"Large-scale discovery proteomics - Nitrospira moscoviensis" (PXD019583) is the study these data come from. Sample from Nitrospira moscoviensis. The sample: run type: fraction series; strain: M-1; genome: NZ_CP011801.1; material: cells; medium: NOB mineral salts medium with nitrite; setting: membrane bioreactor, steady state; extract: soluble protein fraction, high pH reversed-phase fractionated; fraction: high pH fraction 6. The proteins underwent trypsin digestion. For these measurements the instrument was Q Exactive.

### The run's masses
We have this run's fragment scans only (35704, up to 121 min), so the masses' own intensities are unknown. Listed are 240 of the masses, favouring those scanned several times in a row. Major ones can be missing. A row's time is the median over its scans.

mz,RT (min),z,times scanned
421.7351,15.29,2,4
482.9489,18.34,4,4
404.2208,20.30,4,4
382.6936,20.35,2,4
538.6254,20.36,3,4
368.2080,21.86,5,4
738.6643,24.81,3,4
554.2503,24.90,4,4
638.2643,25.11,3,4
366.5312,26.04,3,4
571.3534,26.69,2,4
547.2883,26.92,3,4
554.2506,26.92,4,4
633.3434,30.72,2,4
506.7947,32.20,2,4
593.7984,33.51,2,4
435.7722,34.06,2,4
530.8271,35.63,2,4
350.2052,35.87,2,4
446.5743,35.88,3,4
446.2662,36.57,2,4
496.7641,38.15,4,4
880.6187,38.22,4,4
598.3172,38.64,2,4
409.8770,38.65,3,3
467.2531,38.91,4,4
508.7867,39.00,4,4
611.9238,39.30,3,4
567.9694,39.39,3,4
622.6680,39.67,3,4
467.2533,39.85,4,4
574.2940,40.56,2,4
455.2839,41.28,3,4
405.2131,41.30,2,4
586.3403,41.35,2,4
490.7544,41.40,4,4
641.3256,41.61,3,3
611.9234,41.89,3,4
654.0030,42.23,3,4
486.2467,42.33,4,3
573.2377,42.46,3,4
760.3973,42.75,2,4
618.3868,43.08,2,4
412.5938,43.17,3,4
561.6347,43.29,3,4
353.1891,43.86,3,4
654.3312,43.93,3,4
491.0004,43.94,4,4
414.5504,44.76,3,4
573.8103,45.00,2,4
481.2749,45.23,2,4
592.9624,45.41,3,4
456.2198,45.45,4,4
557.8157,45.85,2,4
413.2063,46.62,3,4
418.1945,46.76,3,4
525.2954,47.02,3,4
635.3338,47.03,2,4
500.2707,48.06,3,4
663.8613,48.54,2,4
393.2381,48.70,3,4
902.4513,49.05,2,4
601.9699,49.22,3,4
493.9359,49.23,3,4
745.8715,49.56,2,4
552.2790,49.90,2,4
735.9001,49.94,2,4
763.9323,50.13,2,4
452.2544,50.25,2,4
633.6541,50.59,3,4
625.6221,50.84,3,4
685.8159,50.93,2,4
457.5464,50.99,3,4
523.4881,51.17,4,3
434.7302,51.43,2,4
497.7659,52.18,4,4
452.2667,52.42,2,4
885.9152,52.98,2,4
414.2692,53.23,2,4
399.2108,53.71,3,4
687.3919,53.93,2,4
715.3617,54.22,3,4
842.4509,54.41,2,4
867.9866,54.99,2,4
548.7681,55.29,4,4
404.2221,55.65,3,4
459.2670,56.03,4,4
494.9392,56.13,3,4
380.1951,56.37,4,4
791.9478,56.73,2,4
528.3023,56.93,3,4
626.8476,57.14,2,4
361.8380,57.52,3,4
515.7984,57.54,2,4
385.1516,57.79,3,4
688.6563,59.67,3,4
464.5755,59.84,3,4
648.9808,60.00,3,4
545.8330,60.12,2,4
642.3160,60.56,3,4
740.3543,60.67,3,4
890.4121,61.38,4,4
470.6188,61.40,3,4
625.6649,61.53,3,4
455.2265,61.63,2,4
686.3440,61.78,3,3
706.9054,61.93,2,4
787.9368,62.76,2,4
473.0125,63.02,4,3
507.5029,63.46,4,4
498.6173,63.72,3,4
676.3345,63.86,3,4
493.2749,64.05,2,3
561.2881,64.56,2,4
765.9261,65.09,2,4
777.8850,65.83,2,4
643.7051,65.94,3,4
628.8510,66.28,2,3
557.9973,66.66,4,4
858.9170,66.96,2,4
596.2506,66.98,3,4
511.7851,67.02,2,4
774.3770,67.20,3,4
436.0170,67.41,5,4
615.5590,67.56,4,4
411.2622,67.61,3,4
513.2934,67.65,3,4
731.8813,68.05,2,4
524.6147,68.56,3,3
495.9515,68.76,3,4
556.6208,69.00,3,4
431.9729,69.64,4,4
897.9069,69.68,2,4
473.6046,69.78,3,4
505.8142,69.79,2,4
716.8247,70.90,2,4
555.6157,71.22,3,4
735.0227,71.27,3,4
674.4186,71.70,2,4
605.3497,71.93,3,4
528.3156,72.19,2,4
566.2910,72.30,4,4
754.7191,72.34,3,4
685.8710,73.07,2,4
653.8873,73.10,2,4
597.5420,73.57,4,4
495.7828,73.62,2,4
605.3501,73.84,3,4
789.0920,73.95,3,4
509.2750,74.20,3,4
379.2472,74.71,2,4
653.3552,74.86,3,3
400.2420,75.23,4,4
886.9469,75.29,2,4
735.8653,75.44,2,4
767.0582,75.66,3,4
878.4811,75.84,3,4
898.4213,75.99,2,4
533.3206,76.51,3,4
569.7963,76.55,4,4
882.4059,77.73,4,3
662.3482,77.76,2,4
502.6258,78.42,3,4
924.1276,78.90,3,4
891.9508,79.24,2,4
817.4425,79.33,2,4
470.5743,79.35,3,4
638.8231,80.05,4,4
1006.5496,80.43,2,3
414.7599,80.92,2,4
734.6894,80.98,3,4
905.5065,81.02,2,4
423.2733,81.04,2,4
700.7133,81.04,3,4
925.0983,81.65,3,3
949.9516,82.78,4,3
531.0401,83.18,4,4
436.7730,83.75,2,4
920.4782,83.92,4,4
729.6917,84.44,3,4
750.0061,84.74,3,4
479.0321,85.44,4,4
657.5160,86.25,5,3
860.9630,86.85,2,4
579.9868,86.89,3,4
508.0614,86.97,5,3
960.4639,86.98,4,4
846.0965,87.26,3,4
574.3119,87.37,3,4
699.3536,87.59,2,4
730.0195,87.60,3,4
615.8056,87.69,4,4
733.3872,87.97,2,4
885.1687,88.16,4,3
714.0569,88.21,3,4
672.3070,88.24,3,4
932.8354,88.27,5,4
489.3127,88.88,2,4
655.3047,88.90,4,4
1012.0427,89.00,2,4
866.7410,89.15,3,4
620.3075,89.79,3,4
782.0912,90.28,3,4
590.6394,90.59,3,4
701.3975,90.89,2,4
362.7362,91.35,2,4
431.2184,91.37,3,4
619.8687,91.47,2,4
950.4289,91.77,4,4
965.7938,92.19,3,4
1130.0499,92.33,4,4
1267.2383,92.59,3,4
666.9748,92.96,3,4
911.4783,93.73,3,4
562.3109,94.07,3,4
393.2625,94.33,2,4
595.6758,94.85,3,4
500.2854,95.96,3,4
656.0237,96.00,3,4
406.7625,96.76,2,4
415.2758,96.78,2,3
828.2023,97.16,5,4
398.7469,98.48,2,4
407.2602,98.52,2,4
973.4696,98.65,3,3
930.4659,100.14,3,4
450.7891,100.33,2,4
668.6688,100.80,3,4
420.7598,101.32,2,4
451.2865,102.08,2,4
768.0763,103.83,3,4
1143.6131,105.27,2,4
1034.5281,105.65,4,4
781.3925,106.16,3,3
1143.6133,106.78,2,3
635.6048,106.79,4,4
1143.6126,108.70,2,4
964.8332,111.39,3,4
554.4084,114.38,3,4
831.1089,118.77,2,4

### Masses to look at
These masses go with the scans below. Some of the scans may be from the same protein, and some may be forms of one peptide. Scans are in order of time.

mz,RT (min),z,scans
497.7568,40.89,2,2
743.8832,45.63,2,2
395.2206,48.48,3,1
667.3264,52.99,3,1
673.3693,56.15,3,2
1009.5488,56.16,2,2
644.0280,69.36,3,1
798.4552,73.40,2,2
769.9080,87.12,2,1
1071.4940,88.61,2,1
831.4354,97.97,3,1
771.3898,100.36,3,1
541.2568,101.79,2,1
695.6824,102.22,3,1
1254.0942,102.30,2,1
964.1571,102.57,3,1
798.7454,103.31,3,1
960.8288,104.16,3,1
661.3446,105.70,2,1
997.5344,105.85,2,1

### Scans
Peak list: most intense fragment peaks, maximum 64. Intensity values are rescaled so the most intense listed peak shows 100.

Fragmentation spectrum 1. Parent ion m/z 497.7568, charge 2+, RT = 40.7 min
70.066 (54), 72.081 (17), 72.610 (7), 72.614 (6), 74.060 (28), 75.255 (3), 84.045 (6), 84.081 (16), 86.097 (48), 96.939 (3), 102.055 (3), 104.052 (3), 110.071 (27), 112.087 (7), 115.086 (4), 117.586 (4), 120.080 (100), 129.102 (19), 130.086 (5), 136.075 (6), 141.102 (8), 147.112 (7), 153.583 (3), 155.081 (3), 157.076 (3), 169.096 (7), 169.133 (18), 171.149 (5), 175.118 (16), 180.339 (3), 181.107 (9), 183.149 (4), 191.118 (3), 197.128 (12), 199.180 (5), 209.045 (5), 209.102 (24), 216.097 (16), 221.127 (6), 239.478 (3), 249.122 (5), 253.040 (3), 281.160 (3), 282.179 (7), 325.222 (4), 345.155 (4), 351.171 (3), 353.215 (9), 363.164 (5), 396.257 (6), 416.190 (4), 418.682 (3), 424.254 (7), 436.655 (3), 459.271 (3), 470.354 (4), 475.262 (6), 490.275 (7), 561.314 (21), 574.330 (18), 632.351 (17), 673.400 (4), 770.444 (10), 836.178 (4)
Explained peaks: F immonium 120.080, L/I immonium 86.097, a1+ 74.060, y4+ 561.314, y5+ 632.351, b2+ 216.097, y1+ 175.118, y3+ 490.275, R-NH3 immonium 112.087, b3+ 363.164, b4-H2O+ 416.190, b3-H2O+ 345.155, y4++ 281.160
Proposed peptide: TNFAALW[Oxidation]R [0.65]
Protein: Glycosyltransferase 2-like domain-containing protein (NITMOv2_3499, A0A0K2GG19), if the peptide is right

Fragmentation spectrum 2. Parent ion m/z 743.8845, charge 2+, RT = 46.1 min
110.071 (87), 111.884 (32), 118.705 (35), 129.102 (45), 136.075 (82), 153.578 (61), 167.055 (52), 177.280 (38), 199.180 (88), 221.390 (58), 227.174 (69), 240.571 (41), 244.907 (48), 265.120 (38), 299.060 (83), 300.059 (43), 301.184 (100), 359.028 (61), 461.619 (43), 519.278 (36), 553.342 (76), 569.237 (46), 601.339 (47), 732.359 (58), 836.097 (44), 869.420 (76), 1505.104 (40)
Explained peaks: y3+ 301.184, a2+ 199.180, H immonium 110.071, Y immonium 136.075, y8+ 869.420, b2+ 227.174, y7+ 732.359, y6+ 601.339, y1-H2O+ 129.102, b4+ 519.278
Proposed peptide: LIYEVHMVNSPGK [0.99]
Protein: PepSY domain-containing protein (NITMOv2_1615, A0A0K2GAZ8)

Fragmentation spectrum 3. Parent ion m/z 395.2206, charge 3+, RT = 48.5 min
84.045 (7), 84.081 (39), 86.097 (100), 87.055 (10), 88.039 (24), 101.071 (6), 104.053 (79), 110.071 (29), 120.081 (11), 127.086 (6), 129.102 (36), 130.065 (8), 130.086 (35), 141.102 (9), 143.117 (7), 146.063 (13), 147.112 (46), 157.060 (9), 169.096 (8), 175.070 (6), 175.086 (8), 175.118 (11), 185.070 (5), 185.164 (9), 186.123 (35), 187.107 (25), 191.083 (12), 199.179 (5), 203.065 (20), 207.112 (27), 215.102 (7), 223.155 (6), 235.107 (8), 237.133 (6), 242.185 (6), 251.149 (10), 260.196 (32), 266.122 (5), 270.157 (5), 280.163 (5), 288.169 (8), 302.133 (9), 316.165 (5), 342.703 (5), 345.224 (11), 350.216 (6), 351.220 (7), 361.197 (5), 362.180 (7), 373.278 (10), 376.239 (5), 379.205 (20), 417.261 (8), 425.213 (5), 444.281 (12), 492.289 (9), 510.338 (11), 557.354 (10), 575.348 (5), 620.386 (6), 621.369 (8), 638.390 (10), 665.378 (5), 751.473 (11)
Explained peaks: L/I immonium 86.097, M immonium 104.053, y1+ 147.112, K-NH3 immonium 84.081, y1-H2O+ 129.102, y1-NH3+ 130.086, y2+ 260.196, H immonium 110.071, internal DV-CO 187.107, D immonium 88.039, internal IQH 379.205, internal SD 203.065, a2+ 191.083, y6+ 751.473, y4+ 510.338, internal HI 251.149, y3+ 373.278, y5+ 638.390, internal SDV 302.133, internal IQHI 492.289, y5-NH3+ 621.369, y7-NH3++ 417.261, internal DV 215.102, Q-NH3 immonium 84.045, internal SD-CO 175.070, internal HI-CO 223.155, y2-H2O+ 242.185, Q immonium 101.071, internal QH 266.122, y6++ 376.239
Proposed peptide: MSDVIQHILK [0.99]
Protein: histidine kinase (NITMOv2_2503, A0A0K2GD94)

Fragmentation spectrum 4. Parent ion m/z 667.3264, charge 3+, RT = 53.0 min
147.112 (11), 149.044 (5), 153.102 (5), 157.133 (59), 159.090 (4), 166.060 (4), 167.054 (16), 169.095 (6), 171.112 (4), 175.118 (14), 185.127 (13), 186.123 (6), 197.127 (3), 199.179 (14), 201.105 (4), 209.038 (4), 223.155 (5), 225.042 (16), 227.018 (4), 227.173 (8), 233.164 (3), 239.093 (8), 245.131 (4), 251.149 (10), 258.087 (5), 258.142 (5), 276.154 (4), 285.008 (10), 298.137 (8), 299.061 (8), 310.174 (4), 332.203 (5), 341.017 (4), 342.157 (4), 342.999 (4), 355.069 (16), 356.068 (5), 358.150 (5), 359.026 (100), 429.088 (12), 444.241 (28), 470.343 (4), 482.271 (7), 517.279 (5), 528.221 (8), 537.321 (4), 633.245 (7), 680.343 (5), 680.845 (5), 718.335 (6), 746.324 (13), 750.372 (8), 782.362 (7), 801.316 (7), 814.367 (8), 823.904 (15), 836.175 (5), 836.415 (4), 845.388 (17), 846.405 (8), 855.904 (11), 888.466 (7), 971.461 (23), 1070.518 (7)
Explained peaks: a2+ 157.133, y4+ 444.241, y9+ 971.461, b2+ 185.127, y1+ 147.112, internal PAE 298.137, internal PMNGQ 528.221, y10+ 1070.518, y2-H2O+ 258.142, internal GYH 358.150, y2+ 276.154
Proposed peptide: AIGSMGYHIVPMNGQPAEK [0.90]
Protein: Uncharacterized protein (NITMOv2_2220, A0A0K2GCF0)

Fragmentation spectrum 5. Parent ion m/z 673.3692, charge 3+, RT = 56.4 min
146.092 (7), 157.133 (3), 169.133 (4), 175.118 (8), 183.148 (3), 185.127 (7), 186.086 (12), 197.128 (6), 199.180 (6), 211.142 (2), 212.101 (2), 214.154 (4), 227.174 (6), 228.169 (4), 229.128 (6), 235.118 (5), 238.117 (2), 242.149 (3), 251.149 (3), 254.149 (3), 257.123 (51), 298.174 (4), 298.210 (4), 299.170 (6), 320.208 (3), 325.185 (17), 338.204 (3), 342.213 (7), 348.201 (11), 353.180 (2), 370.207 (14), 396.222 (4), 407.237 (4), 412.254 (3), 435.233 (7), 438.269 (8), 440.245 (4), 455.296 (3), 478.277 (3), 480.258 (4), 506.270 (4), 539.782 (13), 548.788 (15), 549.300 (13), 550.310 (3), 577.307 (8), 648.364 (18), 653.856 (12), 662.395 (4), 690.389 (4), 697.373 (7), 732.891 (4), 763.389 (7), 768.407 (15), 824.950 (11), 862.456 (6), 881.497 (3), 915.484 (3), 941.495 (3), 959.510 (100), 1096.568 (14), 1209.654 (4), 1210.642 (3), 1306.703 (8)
Explained peaks: y9+ 959.510, b3+ 257.123, y6+ 648.364, y10++ 548.788, y15++ 768.407, y10+ 1096.568, b4+ 370.207, y10-H2O++ 539.782, internal GQ 186.086, y12++ 653.856, internal PLH 348.201, y16++ 824.950, y1+ 175.118, y12+ 1306.703, y13++ 697.373, internal SPLH 435.233, internal LA 185.127, y7+ 763.389, a4+ 342.213, internal LL 227.174, internal PV 197.128, a3+ 229.128, internal GQL 299.170, internal LL-CO 199.180, y8+ 862.456, internal HP 235.118, y9++ 480.258, internal QL-CO 214.154, internal SPL 298.174, y14++ 732.891, internal PV-CO 169.133, y11+ 1209.654, internal LLA 298.210, internal QL 242.149, internal PL-CO 183.148, y17++ 881.497, internal GQLL 412.254, y9-H2O+ 941.495, internal LH 251.149, internal LA-CO 157.133, internal PL 211.142, b4-NH3+ 353.180
Proposed peptide: AGQLLAASPLHPVDTATTVR [0.99]
Protein: YCII-related domain-containing protein (NITMOv2_0457, A0A0K2G7F8)

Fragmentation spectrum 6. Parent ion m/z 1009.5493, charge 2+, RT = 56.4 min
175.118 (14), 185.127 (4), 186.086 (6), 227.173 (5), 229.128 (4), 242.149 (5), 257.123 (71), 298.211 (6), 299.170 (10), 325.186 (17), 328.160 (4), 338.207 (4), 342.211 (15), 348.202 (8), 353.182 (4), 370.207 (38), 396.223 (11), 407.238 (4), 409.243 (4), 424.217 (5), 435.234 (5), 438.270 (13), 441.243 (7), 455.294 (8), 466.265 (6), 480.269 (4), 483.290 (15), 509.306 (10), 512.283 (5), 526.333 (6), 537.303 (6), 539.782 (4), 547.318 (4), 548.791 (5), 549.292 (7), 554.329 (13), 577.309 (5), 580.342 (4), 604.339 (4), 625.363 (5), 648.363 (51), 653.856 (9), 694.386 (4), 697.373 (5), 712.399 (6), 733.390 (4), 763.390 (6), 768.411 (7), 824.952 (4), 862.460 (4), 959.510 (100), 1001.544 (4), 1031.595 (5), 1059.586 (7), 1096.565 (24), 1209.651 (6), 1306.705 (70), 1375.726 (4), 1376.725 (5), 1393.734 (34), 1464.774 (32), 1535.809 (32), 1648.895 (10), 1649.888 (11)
The same neutral mass as scan 5, in a different charge state and at about the same time. The peaks in common include scan 5's y10+, y10++, y11+, y12+, y12++, y13++, y15++ and y16++.
Explained peaks: y9+ 959.510, b3+ 257.123, y12+ 1306.705, y6+ 648.363, b4+ 370.207, y13+ 1393.734, y14+ 1464.774, y15+ 1535.809, y10+ 1096.565, a4+ 342.211, b5+ 483.290, y1+ 175.118, b6+ 554.329, y16+ isotope 1649.888, internal GQL 299.170, y16+ 1648.895, y12++ 653.856, a5+ 455.294, internal PLH 348.202, b11+ 1059.586, y10++ isotope 549.292, y15++ 768.411, b8+ 712.399, b5-NH3+ 466.265, y7+ 763.390, b6-NH3+ 537.303, internal LLA 298.211, internal GQ 186.086, y11+ 1209.651, a6+ 526.333, y10++ 548.791, internal SPLH 435.234, internal QL 242.149, b7+ 625.363, a11+ 1031.595, internal LL 227.173, y13++ 697.373, y13-H2O+ isotope 1376.725, a3+ 229.128, internal LA 185.127, y13-H2O+ 1375.726, b8-H2O+ 694.386, b4-NH3+ 353.182, y8+ 862.460, y10-H2O++ 539.782, y16++ 824.952, y5+ 547.318
Proposed peptide: AGQLLAASPLHPVDTATTVR [0.99]
Protein: YCII-related domain-containing protein (NITMOv2_0457, A0A0K2G7F8)

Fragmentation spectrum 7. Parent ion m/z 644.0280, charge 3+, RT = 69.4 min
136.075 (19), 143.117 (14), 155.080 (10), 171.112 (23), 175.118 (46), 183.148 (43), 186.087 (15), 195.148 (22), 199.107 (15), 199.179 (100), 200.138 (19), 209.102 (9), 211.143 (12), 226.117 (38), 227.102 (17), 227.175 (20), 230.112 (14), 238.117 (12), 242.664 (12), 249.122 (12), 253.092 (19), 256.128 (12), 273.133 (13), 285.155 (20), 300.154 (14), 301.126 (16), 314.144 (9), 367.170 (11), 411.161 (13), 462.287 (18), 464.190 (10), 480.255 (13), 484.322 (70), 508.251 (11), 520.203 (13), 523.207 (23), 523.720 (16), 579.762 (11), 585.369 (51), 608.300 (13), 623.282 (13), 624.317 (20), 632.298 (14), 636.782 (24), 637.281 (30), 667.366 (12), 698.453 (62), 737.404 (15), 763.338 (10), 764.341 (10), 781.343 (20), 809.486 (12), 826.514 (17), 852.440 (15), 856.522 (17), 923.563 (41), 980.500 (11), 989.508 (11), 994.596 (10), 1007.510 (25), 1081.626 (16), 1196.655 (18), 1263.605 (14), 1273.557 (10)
Explained peaks: a2+ 199.179, y4+ 484.322, y6+ 698.453, y5+ 585.369, y1+ 175.118, internal PL-CO 183.148, y8+ 923.563, internal PQ 226.117, b10+ 1007.510, internal IG 171.112, b2+ 227.175, internal HD 253.092, y11+ 1196.655, y8++ 462.287, y7+ 826.514, y10+ 1081.626, internal TP 199.107, internal IG-CO 143.117, internal IGE 300.154, internal AHDS 411.161, b12-NH3++ 608.300, internal PL 211.143, y4++ 242.664, y12++ 667.366, internal SAP-H2O 238.117, y7-NH3+ 809.486, internal SAP 256.128, b10-H2O+ 989.508, y9+ 994.596, internal AH 209.102
Proposed peptide: LIGELAHDSAPQLTPLVR [0.99]
Protein: Putative Uncharacterized ABC-type transport system, permease component YbbP (NITMOv2_0267, A0A0K2G6V5)

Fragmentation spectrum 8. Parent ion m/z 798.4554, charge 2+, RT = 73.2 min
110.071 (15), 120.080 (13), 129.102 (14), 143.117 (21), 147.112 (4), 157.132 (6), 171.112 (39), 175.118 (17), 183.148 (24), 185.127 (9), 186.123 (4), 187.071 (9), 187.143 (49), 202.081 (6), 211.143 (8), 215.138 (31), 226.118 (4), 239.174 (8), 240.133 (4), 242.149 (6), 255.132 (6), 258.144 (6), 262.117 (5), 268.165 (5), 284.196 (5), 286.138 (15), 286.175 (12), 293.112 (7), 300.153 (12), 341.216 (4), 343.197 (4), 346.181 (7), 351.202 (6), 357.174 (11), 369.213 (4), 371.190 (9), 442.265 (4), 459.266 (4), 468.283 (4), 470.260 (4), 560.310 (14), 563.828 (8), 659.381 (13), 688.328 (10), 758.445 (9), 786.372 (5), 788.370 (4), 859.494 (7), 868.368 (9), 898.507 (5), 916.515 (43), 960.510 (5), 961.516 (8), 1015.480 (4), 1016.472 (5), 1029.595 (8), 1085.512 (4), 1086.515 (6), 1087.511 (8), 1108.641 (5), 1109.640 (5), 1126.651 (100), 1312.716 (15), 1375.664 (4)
Explained peaks: y11+ 1126.651, internal TL-CO 187.143, y9+ 916.515, b2+ 171.112, internal TL 215.138, internal PI-CO 183.148, a2+ 143.117, y1+ 175.118, y13+ 1312.716, y5+ 560.310, y6+ 659.381, internal LGE 300.153, internal GE 187.071, internal ALGE 371.190, internal AL 185.127, y7+ 758.445, y11++ 563.828, internal PI 211.143, y10+ 1029.595, y8+ 859.494, y3+ 346.181, internal ALG 242.149, internal AL-CO 157.132, internal GTV 258.144, b3+ 284.196, y11-H2O+ isotope 1109.640, internal PIG 268.165, y11-H2O+ 1108.641, y9-H2O+ 898.507, b4+ 341.216, internal GTV-H2O 240.133, y4+ 459.266, b5+ 470.260, internal PIGT 369.213, a5+ 442.265
Proposed peptide: VALGEPIGTVVTLGNR [0.99]
Protein: Uridylate kinase (pyrH, A0A0K2GB29)

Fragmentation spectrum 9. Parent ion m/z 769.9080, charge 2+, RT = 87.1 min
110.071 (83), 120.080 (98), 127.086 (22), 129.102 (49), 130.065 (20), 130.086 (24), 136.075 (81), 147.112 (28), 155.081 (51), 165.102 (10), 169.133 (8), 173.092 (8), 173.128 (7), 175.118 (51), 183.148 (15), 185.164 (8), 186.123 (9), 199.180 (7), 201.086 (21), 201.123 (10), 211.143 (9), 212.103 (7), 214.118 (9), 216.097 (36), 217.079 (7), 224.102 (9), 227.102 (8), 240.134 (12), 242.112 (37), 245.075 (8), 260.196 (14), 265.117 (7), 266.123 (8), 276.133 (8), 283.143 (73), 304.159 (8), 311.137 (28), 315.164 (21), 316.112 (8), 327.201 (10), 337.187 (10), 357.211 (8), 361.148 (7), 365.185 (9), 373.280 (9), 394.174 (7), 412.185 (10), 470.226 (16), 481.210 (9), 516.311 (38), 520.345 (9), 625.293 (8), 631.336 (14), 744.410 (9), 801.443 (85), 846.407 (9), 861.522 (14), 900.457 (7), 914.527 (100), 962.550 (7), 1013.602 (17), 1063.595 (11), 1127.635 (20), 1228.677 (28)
Explained peaks: y8+ 914.527, F immonium 120.080, y7+ 801.443, Y immonium 136.075, a2+ 283.143, y1+ 175.118, y4+ 516.311, internal TN 216.097, y11+ 1228.677, b2+ 311.137, internal TNV 315.164, y10+ 1127.635, y9+ 1013.602, y5+ 631.336, internal NVL 327.201, b3+ 412.185, internal NV 214.118, internal NV-CO 186.123, y2+ 304.159, b5+ 625.293, internal YT 265.117, b3-H2O+ 394.174
Proposed peptide: FYTNVLGLDVIER [0.99]
Protein: Putative lactoylglutathione lyase (NITMOv2_0524, A0A0K2G7Q7)

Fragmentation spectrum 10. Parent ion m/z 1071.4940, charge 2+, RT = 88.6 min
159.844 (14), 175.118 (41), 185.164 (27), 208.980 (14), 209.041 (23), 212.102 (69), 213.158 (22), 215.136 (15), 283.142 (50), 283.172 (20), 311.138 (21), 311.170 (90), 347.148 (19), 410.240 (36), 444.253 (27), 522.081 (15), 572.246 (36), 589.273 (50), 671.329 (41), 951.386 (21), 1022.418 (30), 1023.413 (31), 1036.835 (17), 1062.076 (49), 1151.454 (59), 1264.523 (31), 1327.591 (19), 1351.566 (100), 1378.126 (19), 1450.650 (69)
Explained peaks: y12+ 1351.566, internal PNV 311.170, internal PN 212.102, y13+ 1450.650, y10+ 1151.454, y5+ 589.273, a2+ 283.142, y1+ 175.118, y5-NH3+ 572.246, internal PNVV 410.240, y9+ isotope 1023.413, y11+ 1264.523, y9+ 1022.418, b2+ 311.138, y8+ 951.386
Proposed peptide: FYAPNVVSIEAC[Carbamidomethyl]AMPGMER [0.90]
Protein: SnoaL-like domain-containing protein (NITMOv2_0441, A0A0K2G8F3)

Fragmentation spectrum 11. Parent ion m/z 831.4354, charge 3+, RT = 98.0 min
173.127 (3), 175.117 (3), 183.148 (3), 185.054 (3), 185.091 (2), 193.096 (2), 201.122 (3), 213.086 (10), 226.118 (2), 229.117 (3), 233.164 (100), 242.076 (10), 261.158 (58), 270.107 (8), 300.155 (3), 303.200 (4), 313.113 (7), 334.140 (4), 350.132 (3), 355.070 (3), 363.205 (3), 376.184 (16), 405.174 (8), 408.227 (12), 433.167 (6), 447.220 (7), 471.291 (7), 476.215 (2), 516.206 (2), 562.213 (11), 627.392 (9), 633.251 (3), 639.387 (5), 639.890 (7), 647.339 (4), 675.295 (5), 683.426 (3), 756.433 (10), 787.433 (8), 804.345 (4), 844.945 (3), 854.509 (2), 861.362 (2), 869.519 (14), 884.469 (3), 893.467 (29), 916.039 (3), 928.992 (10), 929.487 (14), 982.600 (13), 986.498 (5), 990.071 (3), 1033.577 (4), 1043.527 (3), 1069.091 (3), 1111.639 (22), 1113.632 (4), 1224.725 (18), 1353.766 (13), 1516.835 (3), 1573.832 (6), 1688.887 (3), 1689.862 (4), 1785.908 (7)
Explained peaks: a2+ 233.164, b2+ 261.158, y16++ 893.467, y10+ 1111.639, y11+ 1224.725, internal FID 376.184, y17++ isotope 929.487, y8+ 869.519, y9+ 982.600, y12+ 1353.766, b3+ 408.227, internal PDGYE 562.213, y7+ 756.433, y17++ 928.992, internal PD 213.086, y6+ 627.392, y14++ 787.433, internal PDG 270.107, y5+ 471.291, y16+ 1785.908, internal FIDA 447.220, internal PDGY 433.167, y14+ 1573.832, internal PDGYEI 675.295, y18++ 986.498, y3+ 303.200, y16-H2O++ 884.469, internal IDA 300.155, internal ID 229.117, y15+ 1688.887, y15++ 844.945, y13+ 1516.835, internal GYE 350.132, internal ID-CO 201.122, internal PD-CO 185.091, internal PAG 226.118
Proposed peptide: FIFIDAPDGYEIELIERPAGVK [0.99]
Protein: Putative lactoylglutathione lyase (NITMOv2_0524, A0A0K2G7Q7)

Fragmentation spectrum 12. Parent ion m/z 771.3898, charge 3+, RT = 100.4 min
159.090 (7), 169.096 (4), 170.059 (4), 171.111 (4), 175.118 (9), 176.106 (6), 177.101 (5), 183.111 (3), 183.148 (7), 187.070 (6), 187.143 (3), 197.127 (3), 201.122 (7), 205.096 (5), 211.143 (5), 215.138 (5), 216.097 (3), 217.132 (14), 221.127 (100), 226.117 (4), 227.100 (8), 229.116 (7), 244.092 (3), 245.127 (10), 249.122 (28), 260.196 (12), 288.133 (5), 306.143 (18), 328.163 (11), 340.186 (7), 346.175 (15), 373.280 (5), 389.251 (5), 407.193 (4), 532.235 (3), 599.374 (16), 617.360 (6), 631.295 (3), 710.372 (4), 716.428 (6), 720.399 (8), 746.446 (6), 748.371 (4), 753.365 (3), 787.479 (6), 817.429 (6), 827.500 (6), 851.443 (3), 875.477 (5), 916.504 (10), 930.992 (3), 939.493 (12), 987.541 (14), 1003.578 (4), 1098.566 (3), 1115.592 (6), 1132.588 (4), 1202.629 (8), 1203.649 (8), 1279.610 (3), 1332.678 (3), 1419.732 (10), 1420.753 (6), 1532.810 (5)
Explained peaks: a2+ 221.127, b2+ 249.122, b3+ 306.143, y5+ 599.374, internal PFT 346.175, internal PF-CO 217.132, y2+ 260.196, y16++ 939.493, internal PFT-H2O 328.163, y12+ 1419.732, internal PF 245.127, y10+ 1203.649, internal EP 227.100, internal PEI 340.186, internal LS 201.122, y6+ 746.446, internal GE 187.070, y9-NH3+ 1115.592, y14++ 817.429, internal FG-CO 177.101, internal TL 215.138, y3+ 373.280, internal FG 205.096, y7+ 875.477, y13+ 1532.810, b3-H2O+ 288.133, y8+ 1003.578, y12++ 710.372, internal TL-H2O 197.127, internal LS-H2O 183.111, b5+ 532.235, y3++ 187.143, y16-NH3++ 930.992
Proposed peptide: TFGEPFTLSEAEKEFPEILK [0.99]
Protein: PepSY domain-containing protein (NITMOv2_1615, A0A0K2GAZ8)

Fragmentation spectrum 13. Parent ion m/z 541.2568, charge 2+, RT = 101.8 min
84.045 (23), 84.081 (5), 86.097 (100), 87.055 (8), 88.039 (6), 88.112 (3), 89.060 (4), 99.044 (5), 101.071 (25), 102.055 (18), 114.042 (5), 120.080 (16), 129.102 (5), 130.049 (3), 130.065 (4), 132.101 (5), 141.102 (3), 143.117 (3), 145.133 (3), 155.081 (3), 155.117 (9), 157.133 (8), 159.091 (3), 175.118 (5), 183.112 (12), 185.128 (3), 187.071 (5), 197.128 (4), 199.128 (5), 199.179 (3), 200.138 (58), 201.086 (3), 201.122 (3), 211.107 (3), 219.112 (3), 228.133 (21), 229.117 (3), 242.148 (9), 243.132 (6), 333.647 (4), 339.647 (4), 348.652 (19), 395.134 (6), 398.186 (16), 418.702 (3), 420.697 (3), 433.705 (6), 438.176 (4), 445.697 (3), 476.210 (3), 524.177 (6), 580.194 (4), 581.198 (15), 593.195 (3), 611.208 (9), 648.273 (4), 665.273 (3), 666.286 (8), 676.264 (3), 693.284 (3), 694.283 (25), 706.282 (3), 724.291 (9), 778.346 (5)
Explained peaks: no assignments
Proposed peptide: unknown

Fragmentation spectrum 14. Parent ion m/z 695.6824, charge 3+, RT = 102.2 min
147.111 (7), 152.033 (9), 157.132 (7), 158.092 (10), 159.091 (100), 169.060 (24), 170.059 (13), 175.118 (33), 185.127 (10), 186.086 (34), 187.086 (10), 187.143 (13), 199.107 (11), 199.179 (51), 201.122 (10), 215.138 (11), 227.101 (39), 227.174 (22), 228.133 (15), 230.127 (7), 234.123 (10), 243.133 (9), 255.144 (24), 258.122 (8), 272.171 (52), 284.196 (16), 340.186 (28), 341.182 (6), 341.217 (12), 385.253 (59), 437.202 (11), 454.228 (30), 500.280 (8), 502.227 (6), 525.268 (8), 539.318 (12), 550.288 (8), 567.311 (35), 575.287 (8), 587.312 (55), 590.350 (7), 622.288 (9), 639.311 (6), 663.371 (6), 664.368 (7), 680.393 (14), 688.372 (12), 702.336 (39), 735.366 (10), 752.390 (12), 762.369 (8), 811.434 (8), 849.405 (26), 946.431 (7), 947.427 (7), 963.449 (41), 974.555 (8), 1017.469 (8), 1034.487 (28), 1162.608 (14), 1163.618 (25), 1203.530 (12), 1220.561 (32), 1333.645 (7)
Explained peaks: W immonium 159.091, y3+ 385.253, y5+ 587.312, y2+ 272.171, internal LI-CO 199.179, y8+ 963.449, y6+ 702.336, internal PE 227.101, internal PELNL 567.311, b2+ 186.086, y1+ 175.118, y10+ 1220.561, internal NPEL 454.228, internal PEL 340.186, y9+ 1034.487, y7+ 849.405, b2-NH3+ 169.060, a3+ 255.144, internal LI 227.174, internal LN 228.133, internal PELNLI 680.393, y10-NH3+ 1203.530, b7+ 752.390, internal LNL 341.217, internal PE-CO 199.107, internal EL-CO 215.138, a2+ 158.092, b7-NH3+ 735.366, internal EL 243.133, y4+ 500.280, b5+ 525.268, internal WA 258.122, internal WA-CO 230.127, y8-NH3+ isotope 947.427, y11+ 1333.645, y8-NH3+ 946.431, b6+ 639.311
Proposed peptide: ANPELNLIWANFDSDLPR [0.99]
Protein: Glycosyltransferase 2-like domain-containing protein (NITMOv2_3499, A0A0K2GG19)

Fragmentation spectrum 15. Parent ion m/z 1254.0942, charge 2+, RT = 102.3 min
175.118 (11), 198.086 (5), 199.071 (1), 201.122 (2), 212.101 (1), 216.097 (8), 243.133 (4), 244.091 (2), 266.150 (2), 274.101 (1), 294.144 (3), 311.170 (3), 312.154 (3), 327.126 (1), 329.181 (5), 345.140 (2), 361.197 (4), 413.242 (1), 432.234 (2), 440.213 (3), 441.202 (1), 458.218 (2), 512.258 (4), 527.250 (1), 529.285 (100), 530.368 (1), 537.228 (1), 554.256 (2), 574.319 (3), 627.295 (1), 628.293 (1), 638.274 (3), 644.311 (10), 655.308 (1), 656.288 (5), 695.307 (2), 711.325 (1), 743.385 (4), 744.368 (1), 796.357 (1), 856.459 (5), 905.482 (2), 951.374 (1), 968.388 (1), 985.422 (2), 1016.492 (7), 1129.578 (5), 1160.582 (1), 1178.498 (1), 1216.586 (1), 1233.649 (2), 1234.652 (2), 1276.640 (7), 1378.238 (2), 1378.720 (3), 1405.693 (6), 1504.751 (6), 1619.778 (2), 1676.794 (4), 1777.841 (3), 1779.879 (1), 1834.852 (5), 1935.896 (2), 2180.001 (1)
Explained peaks: y4+ 529.285, y1+ 175.118, y5+ 644.311, b2+ 216.097, y8+ 1016.492, y10+ 1276.640, y11+ 1405.693, y12+ 1504.751, y9+ 1129.578, y16+ 1834.852, b6-NH3+ 656.288, b3+ 329.181, y7+ 856.459, b2-H2O+ 198.086, y4-NH3+ 512.258, y14+ 1676.794, y6+ 743.385, internal LE 243.133, y2+ 361.197, b3-NH3+ 312.154, b4-H2O+ 440.213, y15+ 1777.841, b3-H2O+ 311.170, b5-H2O+ 554.256, y17+ 1935.896, internal EN 244.091, b4+ 458.218, internal SL 201.122, internal ENT 345.140, y3+ 432.234, b10-H2O+ 985.422, y13+ 1619.778, y12-NH3++ 744.368, internal ENT-H2O 327.126, b6-H2O+ 655.308, b2-NH3+ 199.071, y5-NH3+ 627.295, b4-NH3+ 441.202, internal TGD 274.101
Proposed peptide: QSLENTGTGDVEFLC[Carbamidomethyl]LVDPAWR [0.99]
Protein: Cupin type-2 domain-containing protein (NITMOv2_0859, A0A0K2G8V7)

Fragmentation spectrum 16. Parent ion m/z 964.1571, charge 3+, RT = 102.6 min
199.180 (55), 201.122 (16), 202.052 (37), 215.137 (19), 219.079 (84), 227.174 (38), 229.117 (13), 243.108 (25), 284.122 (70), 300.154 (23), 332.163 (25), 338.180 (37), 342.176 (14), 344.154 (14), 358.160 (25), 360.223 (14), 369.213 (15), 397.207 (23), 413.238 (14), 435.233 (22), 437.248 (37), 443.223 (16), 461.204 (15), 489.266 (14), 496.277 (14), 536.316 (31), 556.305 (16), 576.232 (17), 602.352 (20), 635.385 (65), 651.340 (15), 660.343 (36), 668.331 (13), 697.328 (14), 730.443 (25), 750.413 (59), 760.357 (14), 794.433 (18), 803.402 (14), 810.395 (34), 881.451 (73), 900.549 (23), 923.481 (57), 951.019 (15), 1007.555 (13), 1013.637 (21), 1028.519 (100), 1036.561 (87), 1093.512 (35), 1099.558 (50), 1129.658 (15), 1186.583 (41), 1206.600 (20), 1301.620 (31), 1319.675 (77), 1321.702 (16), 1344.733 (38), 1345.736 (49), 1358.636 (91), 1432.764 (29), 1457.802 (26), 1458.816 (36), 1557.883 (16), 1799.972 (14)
Explained peaks: y8+ 1028.519, y12+ 1358.636, b9+ 1036.561, b12+ 1319.675, y7+ 881.451, internal PAD 284.122, y5+ 635.385, y6+ 750.413, b8+ 923.481, a2+ 199.180, y9+ 1099.558, y10+ 1186.583, b2+ 227.174, y2+ 338.180, y3+ 437.248, b12++ 660.343, y11+ 1301.620, y4+ 536.316, b13+ 1432.764, internal LPAD 397.207, internal ADL 300.154, internal LT 215.137, b7+ 794.433, internal DL-CO 201.122, b12-H2O++ 651.340, internal DVVV 413.238, internal PADLV 496.277, internal DL 229.117
Proposed peptide: ILTTDLHELPADLVGDSAFMDVVVYR via the M+1 peak [0.99]
Protein: Putative Serine protease (NITMOv2_1350, A0A0K2G9Z8)

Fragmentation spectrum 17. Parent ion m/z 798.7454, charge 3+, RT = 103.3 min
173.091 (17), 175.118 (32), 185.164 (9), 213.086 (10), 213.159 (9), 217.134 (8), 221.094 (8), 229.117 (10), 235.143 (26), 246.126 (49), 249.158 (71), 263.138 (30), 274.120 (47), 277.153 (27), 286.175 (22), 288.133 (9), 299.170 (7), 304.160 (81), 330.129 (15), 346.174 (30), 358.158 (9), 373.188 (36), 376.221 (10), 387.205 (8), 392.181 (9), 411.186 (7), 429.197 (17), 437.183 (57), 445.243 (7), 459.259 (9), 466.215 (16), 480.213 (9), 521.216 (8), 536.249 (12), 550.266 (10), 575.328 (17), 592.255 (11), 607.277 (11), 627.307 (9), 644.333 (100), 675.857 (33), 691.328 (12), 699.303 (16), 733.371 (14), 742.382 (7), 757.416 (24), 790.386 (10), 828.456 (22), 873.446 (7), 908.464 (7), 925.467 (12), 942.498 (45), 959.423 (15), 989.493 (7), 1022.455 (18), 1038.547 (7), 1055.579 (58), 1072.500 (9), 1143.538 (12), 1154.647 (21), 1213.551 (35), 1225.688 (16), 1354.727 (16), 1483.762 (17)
Explained peaks: y5+ 644.333, y2+ 304.160, a2+ 249.158, y9+ 1055.579, b3+ 437.183, internal LC[Carbamidomethyl]-CO 246.126, internal LC[Carbamidomethyl] 274.120, y8+ 942.498, internal C[Carbamidomethyl]LV 373.188, y1+ 175.118, internal VY 263.138, b2+ 277.153, internal VY-CO 235.143, y6+ 757.416, y7+ 828.456, y10+ 1154.647, y13+ 1483.762, internal VEEA 429.197, y12+ 1354.727, y11+ 1225.688, internal EEA 330.129, internal C[Carbamidomethyl]LVY 536.249, y8-NH3+ 925.467, internal VE 229.117, internal LVY 376.221, b4+ 550.266, internal LV-CO 185.164, y5-NH3+ 627.307, internal LV 213.159, internal VEE 358.158, internal YVE 392.181, internal LC[Carbamidomethyl]L 387.205, y9-NH3+ 1038.547, y15++ 873.446, internal LNA 299.170, y13++ 742.382
Proposed peptide: YLC[Carbamidomethyl]LVYVEEAVLNAIPKDER [0.99]
Protein: YCII-related domain-containing protein (NITMOv2_0457, A0A0K2G7F8)

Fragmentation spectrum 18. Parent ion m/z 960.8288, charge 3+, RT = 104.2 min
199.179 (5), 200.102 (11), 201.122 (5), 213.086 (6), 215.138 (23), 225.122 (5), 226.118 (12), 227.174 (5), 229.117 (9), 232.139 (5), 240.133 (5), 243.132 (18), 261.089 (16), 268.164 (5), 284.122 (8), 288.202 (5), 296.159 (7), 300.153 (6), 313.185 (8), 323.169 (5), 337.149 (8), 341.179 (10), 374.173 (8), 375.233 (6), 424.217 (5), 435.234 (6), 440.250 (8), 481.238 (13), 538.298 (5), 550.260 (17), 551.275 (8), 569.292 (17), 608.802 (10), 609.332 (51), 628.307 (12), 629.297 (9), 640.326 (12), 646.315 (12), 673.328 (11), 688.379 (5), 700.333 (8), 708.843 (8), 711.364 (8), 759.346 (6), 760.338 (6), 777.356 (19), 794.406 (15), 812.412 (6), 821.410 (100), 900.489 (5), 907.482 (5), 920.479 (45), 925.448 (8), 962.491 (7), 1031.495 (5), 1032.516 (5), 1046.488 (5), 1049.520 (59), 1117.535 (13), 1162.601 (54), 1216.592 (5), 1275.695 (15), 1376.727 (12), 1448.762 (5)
Explained peaks: y7+ 821.410, y9+ 1049.520, y10+ 1162.601, y5+ 609.332, y8+ 920.479, a2+ 215.138, b7+ 777.356, b2+ 243.132, y11+ 1275.695, b5-H2O+ 481.238, b6+ 646.315, b6-H2O+ 628.307, y12+ 1376.727, internal AQ 200.102, internal VE 229.117, internal IAQ 313.185, internal PDA 284.122, b3-H2O+ 296.159, internal AVE 300.153, y3+ 375.233, b7-H2O+ 759.346, internal PD 213.086, b4-H2O+ 424.217, b2-H2O+ 225.122, y2+ 288.202, internal SI 201.122, internal LL 227.174, y4+ 538.298, internal LL-CO 199.179
Proposed peptide: EIAQGFMP[Oxidation]ATAVEAATLLEVPDAYSIR via the M+1 peak [0.85] / EIAQGFM[Oxidation]PATAVEAATLLEVPDAYSIR via the M+1 peak [0.05]
The fragments leave the site open.
Protein: PepSY domain-containing protein (NITMOv2_1615, A0A0K2GAZ8)

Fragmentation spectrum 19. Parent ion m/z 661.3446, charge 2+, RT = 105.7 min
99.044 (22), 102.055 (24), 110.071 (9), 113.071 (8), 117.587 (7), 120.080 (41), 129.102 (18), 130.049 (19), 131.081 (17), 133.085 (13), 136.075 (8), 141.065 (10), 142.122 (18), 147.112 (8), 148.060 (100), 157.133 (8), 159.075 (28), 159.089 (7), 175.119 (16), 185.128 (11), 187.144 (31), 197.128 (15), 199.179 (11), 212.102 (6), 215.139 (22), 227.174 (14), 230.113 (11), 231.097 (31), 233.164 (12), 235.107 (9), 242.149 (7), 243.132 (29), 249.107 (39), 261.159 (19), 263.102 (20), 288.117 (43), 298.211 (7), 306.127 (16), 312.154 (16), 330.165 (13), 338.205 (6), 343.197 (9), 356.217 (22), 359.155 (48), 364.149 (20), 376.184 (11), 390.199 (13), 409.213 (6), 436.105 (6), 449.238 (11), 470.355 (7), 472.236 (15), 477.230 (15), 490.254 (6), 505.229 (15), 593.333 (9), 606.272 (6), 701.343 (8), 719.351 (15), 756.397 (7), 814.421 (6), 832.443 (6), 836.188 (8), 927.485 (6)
Explained peaks: y1+ 148.060, y4-H2O+ 359.155, y3-H2O+ 288.117, F immonium 120.080, y2+ 249.107, a2+ 187.144, y2-H2O+ 231.097, internal LE 243.132, internal GT 159.075, E immonium 102.055, internal LEL 356.217, b2+ 215.139, internal TDF 364.149, internal DF 263.102, internal FL 261.159, y1-H2O+ 130.049, internal GT-CO 131.081, y3+ 306.127, b3-H2O+ 312.154, b2-H2O+ 197.128, b4+ 477.230, b6+ 719.351, y5-H2O+ 472.236, internal DFLE 505.229, internal LL 227.174, b3+ 330.165, internal FLE 390.199, internal FL-CO 233.164, internal LL-CO 199.179, a4+ 449.238, internal LA 185.128, internal DFL 376.184, internal AGT 230.113, internal GT-H2O 141.065, internal LAGT 343.197, internal DF-CO 235.107, b6-H2O+ 701.343, internal LA-CO 157.133, internal LAG 242.149, internal LLA 298.211, y5+ 490.254, b7+ 832.443, internal LEL-H2O 338.205, b7-H2O+ 814.421, internal AGT-H2O 212.102
Proposed peptide: LTDFLELLAGTE [0.99]
Protein: PIN domain-containing protein (NITMOv2_1573, A0A0K2GAM6)

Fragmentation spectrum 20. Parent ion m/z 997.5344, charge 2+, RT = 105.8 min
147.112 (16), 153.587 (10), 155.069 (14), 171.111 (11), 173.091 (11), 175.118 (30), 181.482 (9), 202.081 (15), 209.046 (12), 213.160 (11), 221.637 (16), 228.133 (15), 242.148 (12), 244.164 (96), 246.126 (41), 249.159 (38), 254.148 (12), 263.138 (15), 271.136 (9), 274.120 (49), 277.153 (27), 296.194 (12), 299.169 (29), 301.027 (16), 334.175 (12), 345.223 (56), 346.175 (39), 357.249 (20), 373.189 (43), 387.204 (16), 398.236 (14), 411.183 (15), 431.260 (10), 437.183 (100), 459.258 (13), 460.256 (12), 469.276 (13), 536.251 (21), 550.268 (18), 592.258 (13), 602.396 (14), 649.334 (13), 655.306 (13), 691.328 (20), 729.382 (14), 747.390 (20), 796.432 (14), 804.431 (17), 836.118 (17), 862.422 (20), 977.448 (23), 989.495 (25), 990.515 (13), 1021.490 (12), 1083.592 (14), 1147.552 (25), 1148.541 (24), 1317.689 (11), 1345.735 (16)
Against scan 17, the neutral mass is about 400.16 Da lighter. Shared peaks include scan 17's b2+, b3+ and b4+. Moved by the same mass: scan 17's y6+ to 357.249 (y3+ here), y13+ to 1083.592 (y10+ here).
Explained peaks: b3+ 437.183, y2+ 244.164, internal C[Carbamidomethyl]LV 373.189, a2+ 249.159, internal LNA 299.169, b2+ 277.153, internal C[Carbamidomethyl]LVY 536.251, y3+ 357.249, b4+ 550.268, y1+ 147.112, y12+ 1345.735, internal LC[Carbamidomethyl]L 387.204, y10+ 1083.592, internal AVLN 398.236, b5+ 649.334
Proposed peptide: YLC[Carbamidomethyl]LVYVEEAVLNAIPK [0.99]
Protein: YCII-related domain-containing protein (NITMOv2_0457, A0A0K2G7F8)

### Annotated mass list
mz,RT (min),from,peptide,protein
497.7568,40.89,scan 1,TNFAALW[Oxidation]R (uncertain),"Glycosyltransferase 2-like domain-containing protein (A0A0K2GG19), if the peptide is right"
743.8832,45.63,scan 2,LIYEVHMVNSPGK,PepSY domain-containing protein (A0A0K2GAZ8)
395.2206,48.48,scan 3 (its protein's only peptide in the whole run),MSDVIQHILK,histidine kinase (A0A0K2GD94) (rests on one peptide)
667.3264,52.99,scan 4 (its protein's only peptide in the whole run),AIGSMGYHIVPMNGQPAEK,Uncharacterized protein (A0A0K2GCF0) (rests on one peptide)
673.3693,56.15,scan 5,AGQLLAASPLHPVDTATTVR,YCII-related domain-containing protein (A0A0K2G7F8)
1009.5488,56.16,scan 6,AGQLLAASPLHPVDTATTVR,YCII-related domain-containing protein (A0A0K2G7F8)
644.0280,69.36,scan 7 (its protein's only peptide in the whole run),LIGELAHDSAPQLTPLVR,"Putative Uncharacterized ABC-type transport system, permease component YbbP (A0A0K2G6V5) (rests on one peptide)"
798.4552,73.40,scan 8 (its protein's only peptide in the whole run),VALGEPIGTVVTLGNR,pyrH (rests on one peptide)
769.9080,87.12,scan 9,FYTNVLGLDVIER,Putative lactoylglutathione lyase (A0A0K2G7Q7)
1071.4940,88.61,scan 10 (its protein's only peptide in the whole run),FYAPNVVSIEAC[Carbamidomethyl]AMPGMER,SnoaL-like domain-containing protein (A0A0K2G8F3) (rests on one peptide)
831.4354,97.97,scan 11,FIFIDAPDGYEIELIERPAGVK,Putative lactoylglutathione lyase (A0A0K2G7Q7)
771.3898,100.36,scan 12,TFGEPFTLSEAEKEFPEILK,PepSY domain-containing protein (A0A0K2GAZ8)
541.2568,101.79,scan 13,unknown,-
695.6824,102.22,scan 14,ANPELNLIWANFDSDLPR,Glycosyltransferase 2-like domain-containing protein (A0A0K2GG19)
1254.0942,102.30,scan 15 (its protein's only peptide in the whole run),QSLENTGTGDVEFLC[Carbamidomethyl]LVDPAWR,Cupin type-2 domain-containing protein (A0A0K2G8V7) (rests on one peptide)
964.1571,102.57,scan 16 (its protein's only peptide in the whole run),ILTTDLHELPADLVGDSAFMDVVVYR via the M+1 peak,Putative Serine protease (A0A0K2G9Z8) (rests on one peptide)
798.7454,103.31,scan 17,YLC[Carbamidomethyl]LVYVEEAVLNAIPKDER,YCII-related domain-containing protein (A0A0K2G7F8)
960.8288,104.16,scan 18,EIAQGFMP[Oxidation]ATAVEAATLLEVPDAYSIR via the M+1 peak (site uncertain),PepSY domain-containing protein (A0A0K2GAZ8)
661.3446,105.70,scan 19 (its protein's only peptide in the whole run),LTDFLELLAGTE,PIN domain-containing protein (A0A0K2GAM6) (rests on one peptide)
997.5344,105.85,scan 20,YLC[Carbamidomethyl]LVYVEEAVLNAIPK,YCII-related domain-containing protein (A0A0K2G7F8)

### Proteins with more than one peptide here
- Scans 2, 12 and 18: 3 peptides of PepSY domain-containing protein (NITMOv2_1615, A0A0K2GAZ8). These scans cover residues 46-65, 84-96 and 116-142 of its 481 residues.
- Scans 5, 6, 17 and 20: 3 peptides of YCII-related domain-containing protein (NITMOv2_0457, A0A0K2G7F8). These scans cover residues 3-22 and 39-58 of its 119 residues.
- Scans 9 and 11: 2 peptides of Putative lactoylglutathione lyase (NITMOv2_0524, A0A0K2G7Q7). These scans cover residues 32-44 and 119-140 of its 142 residues.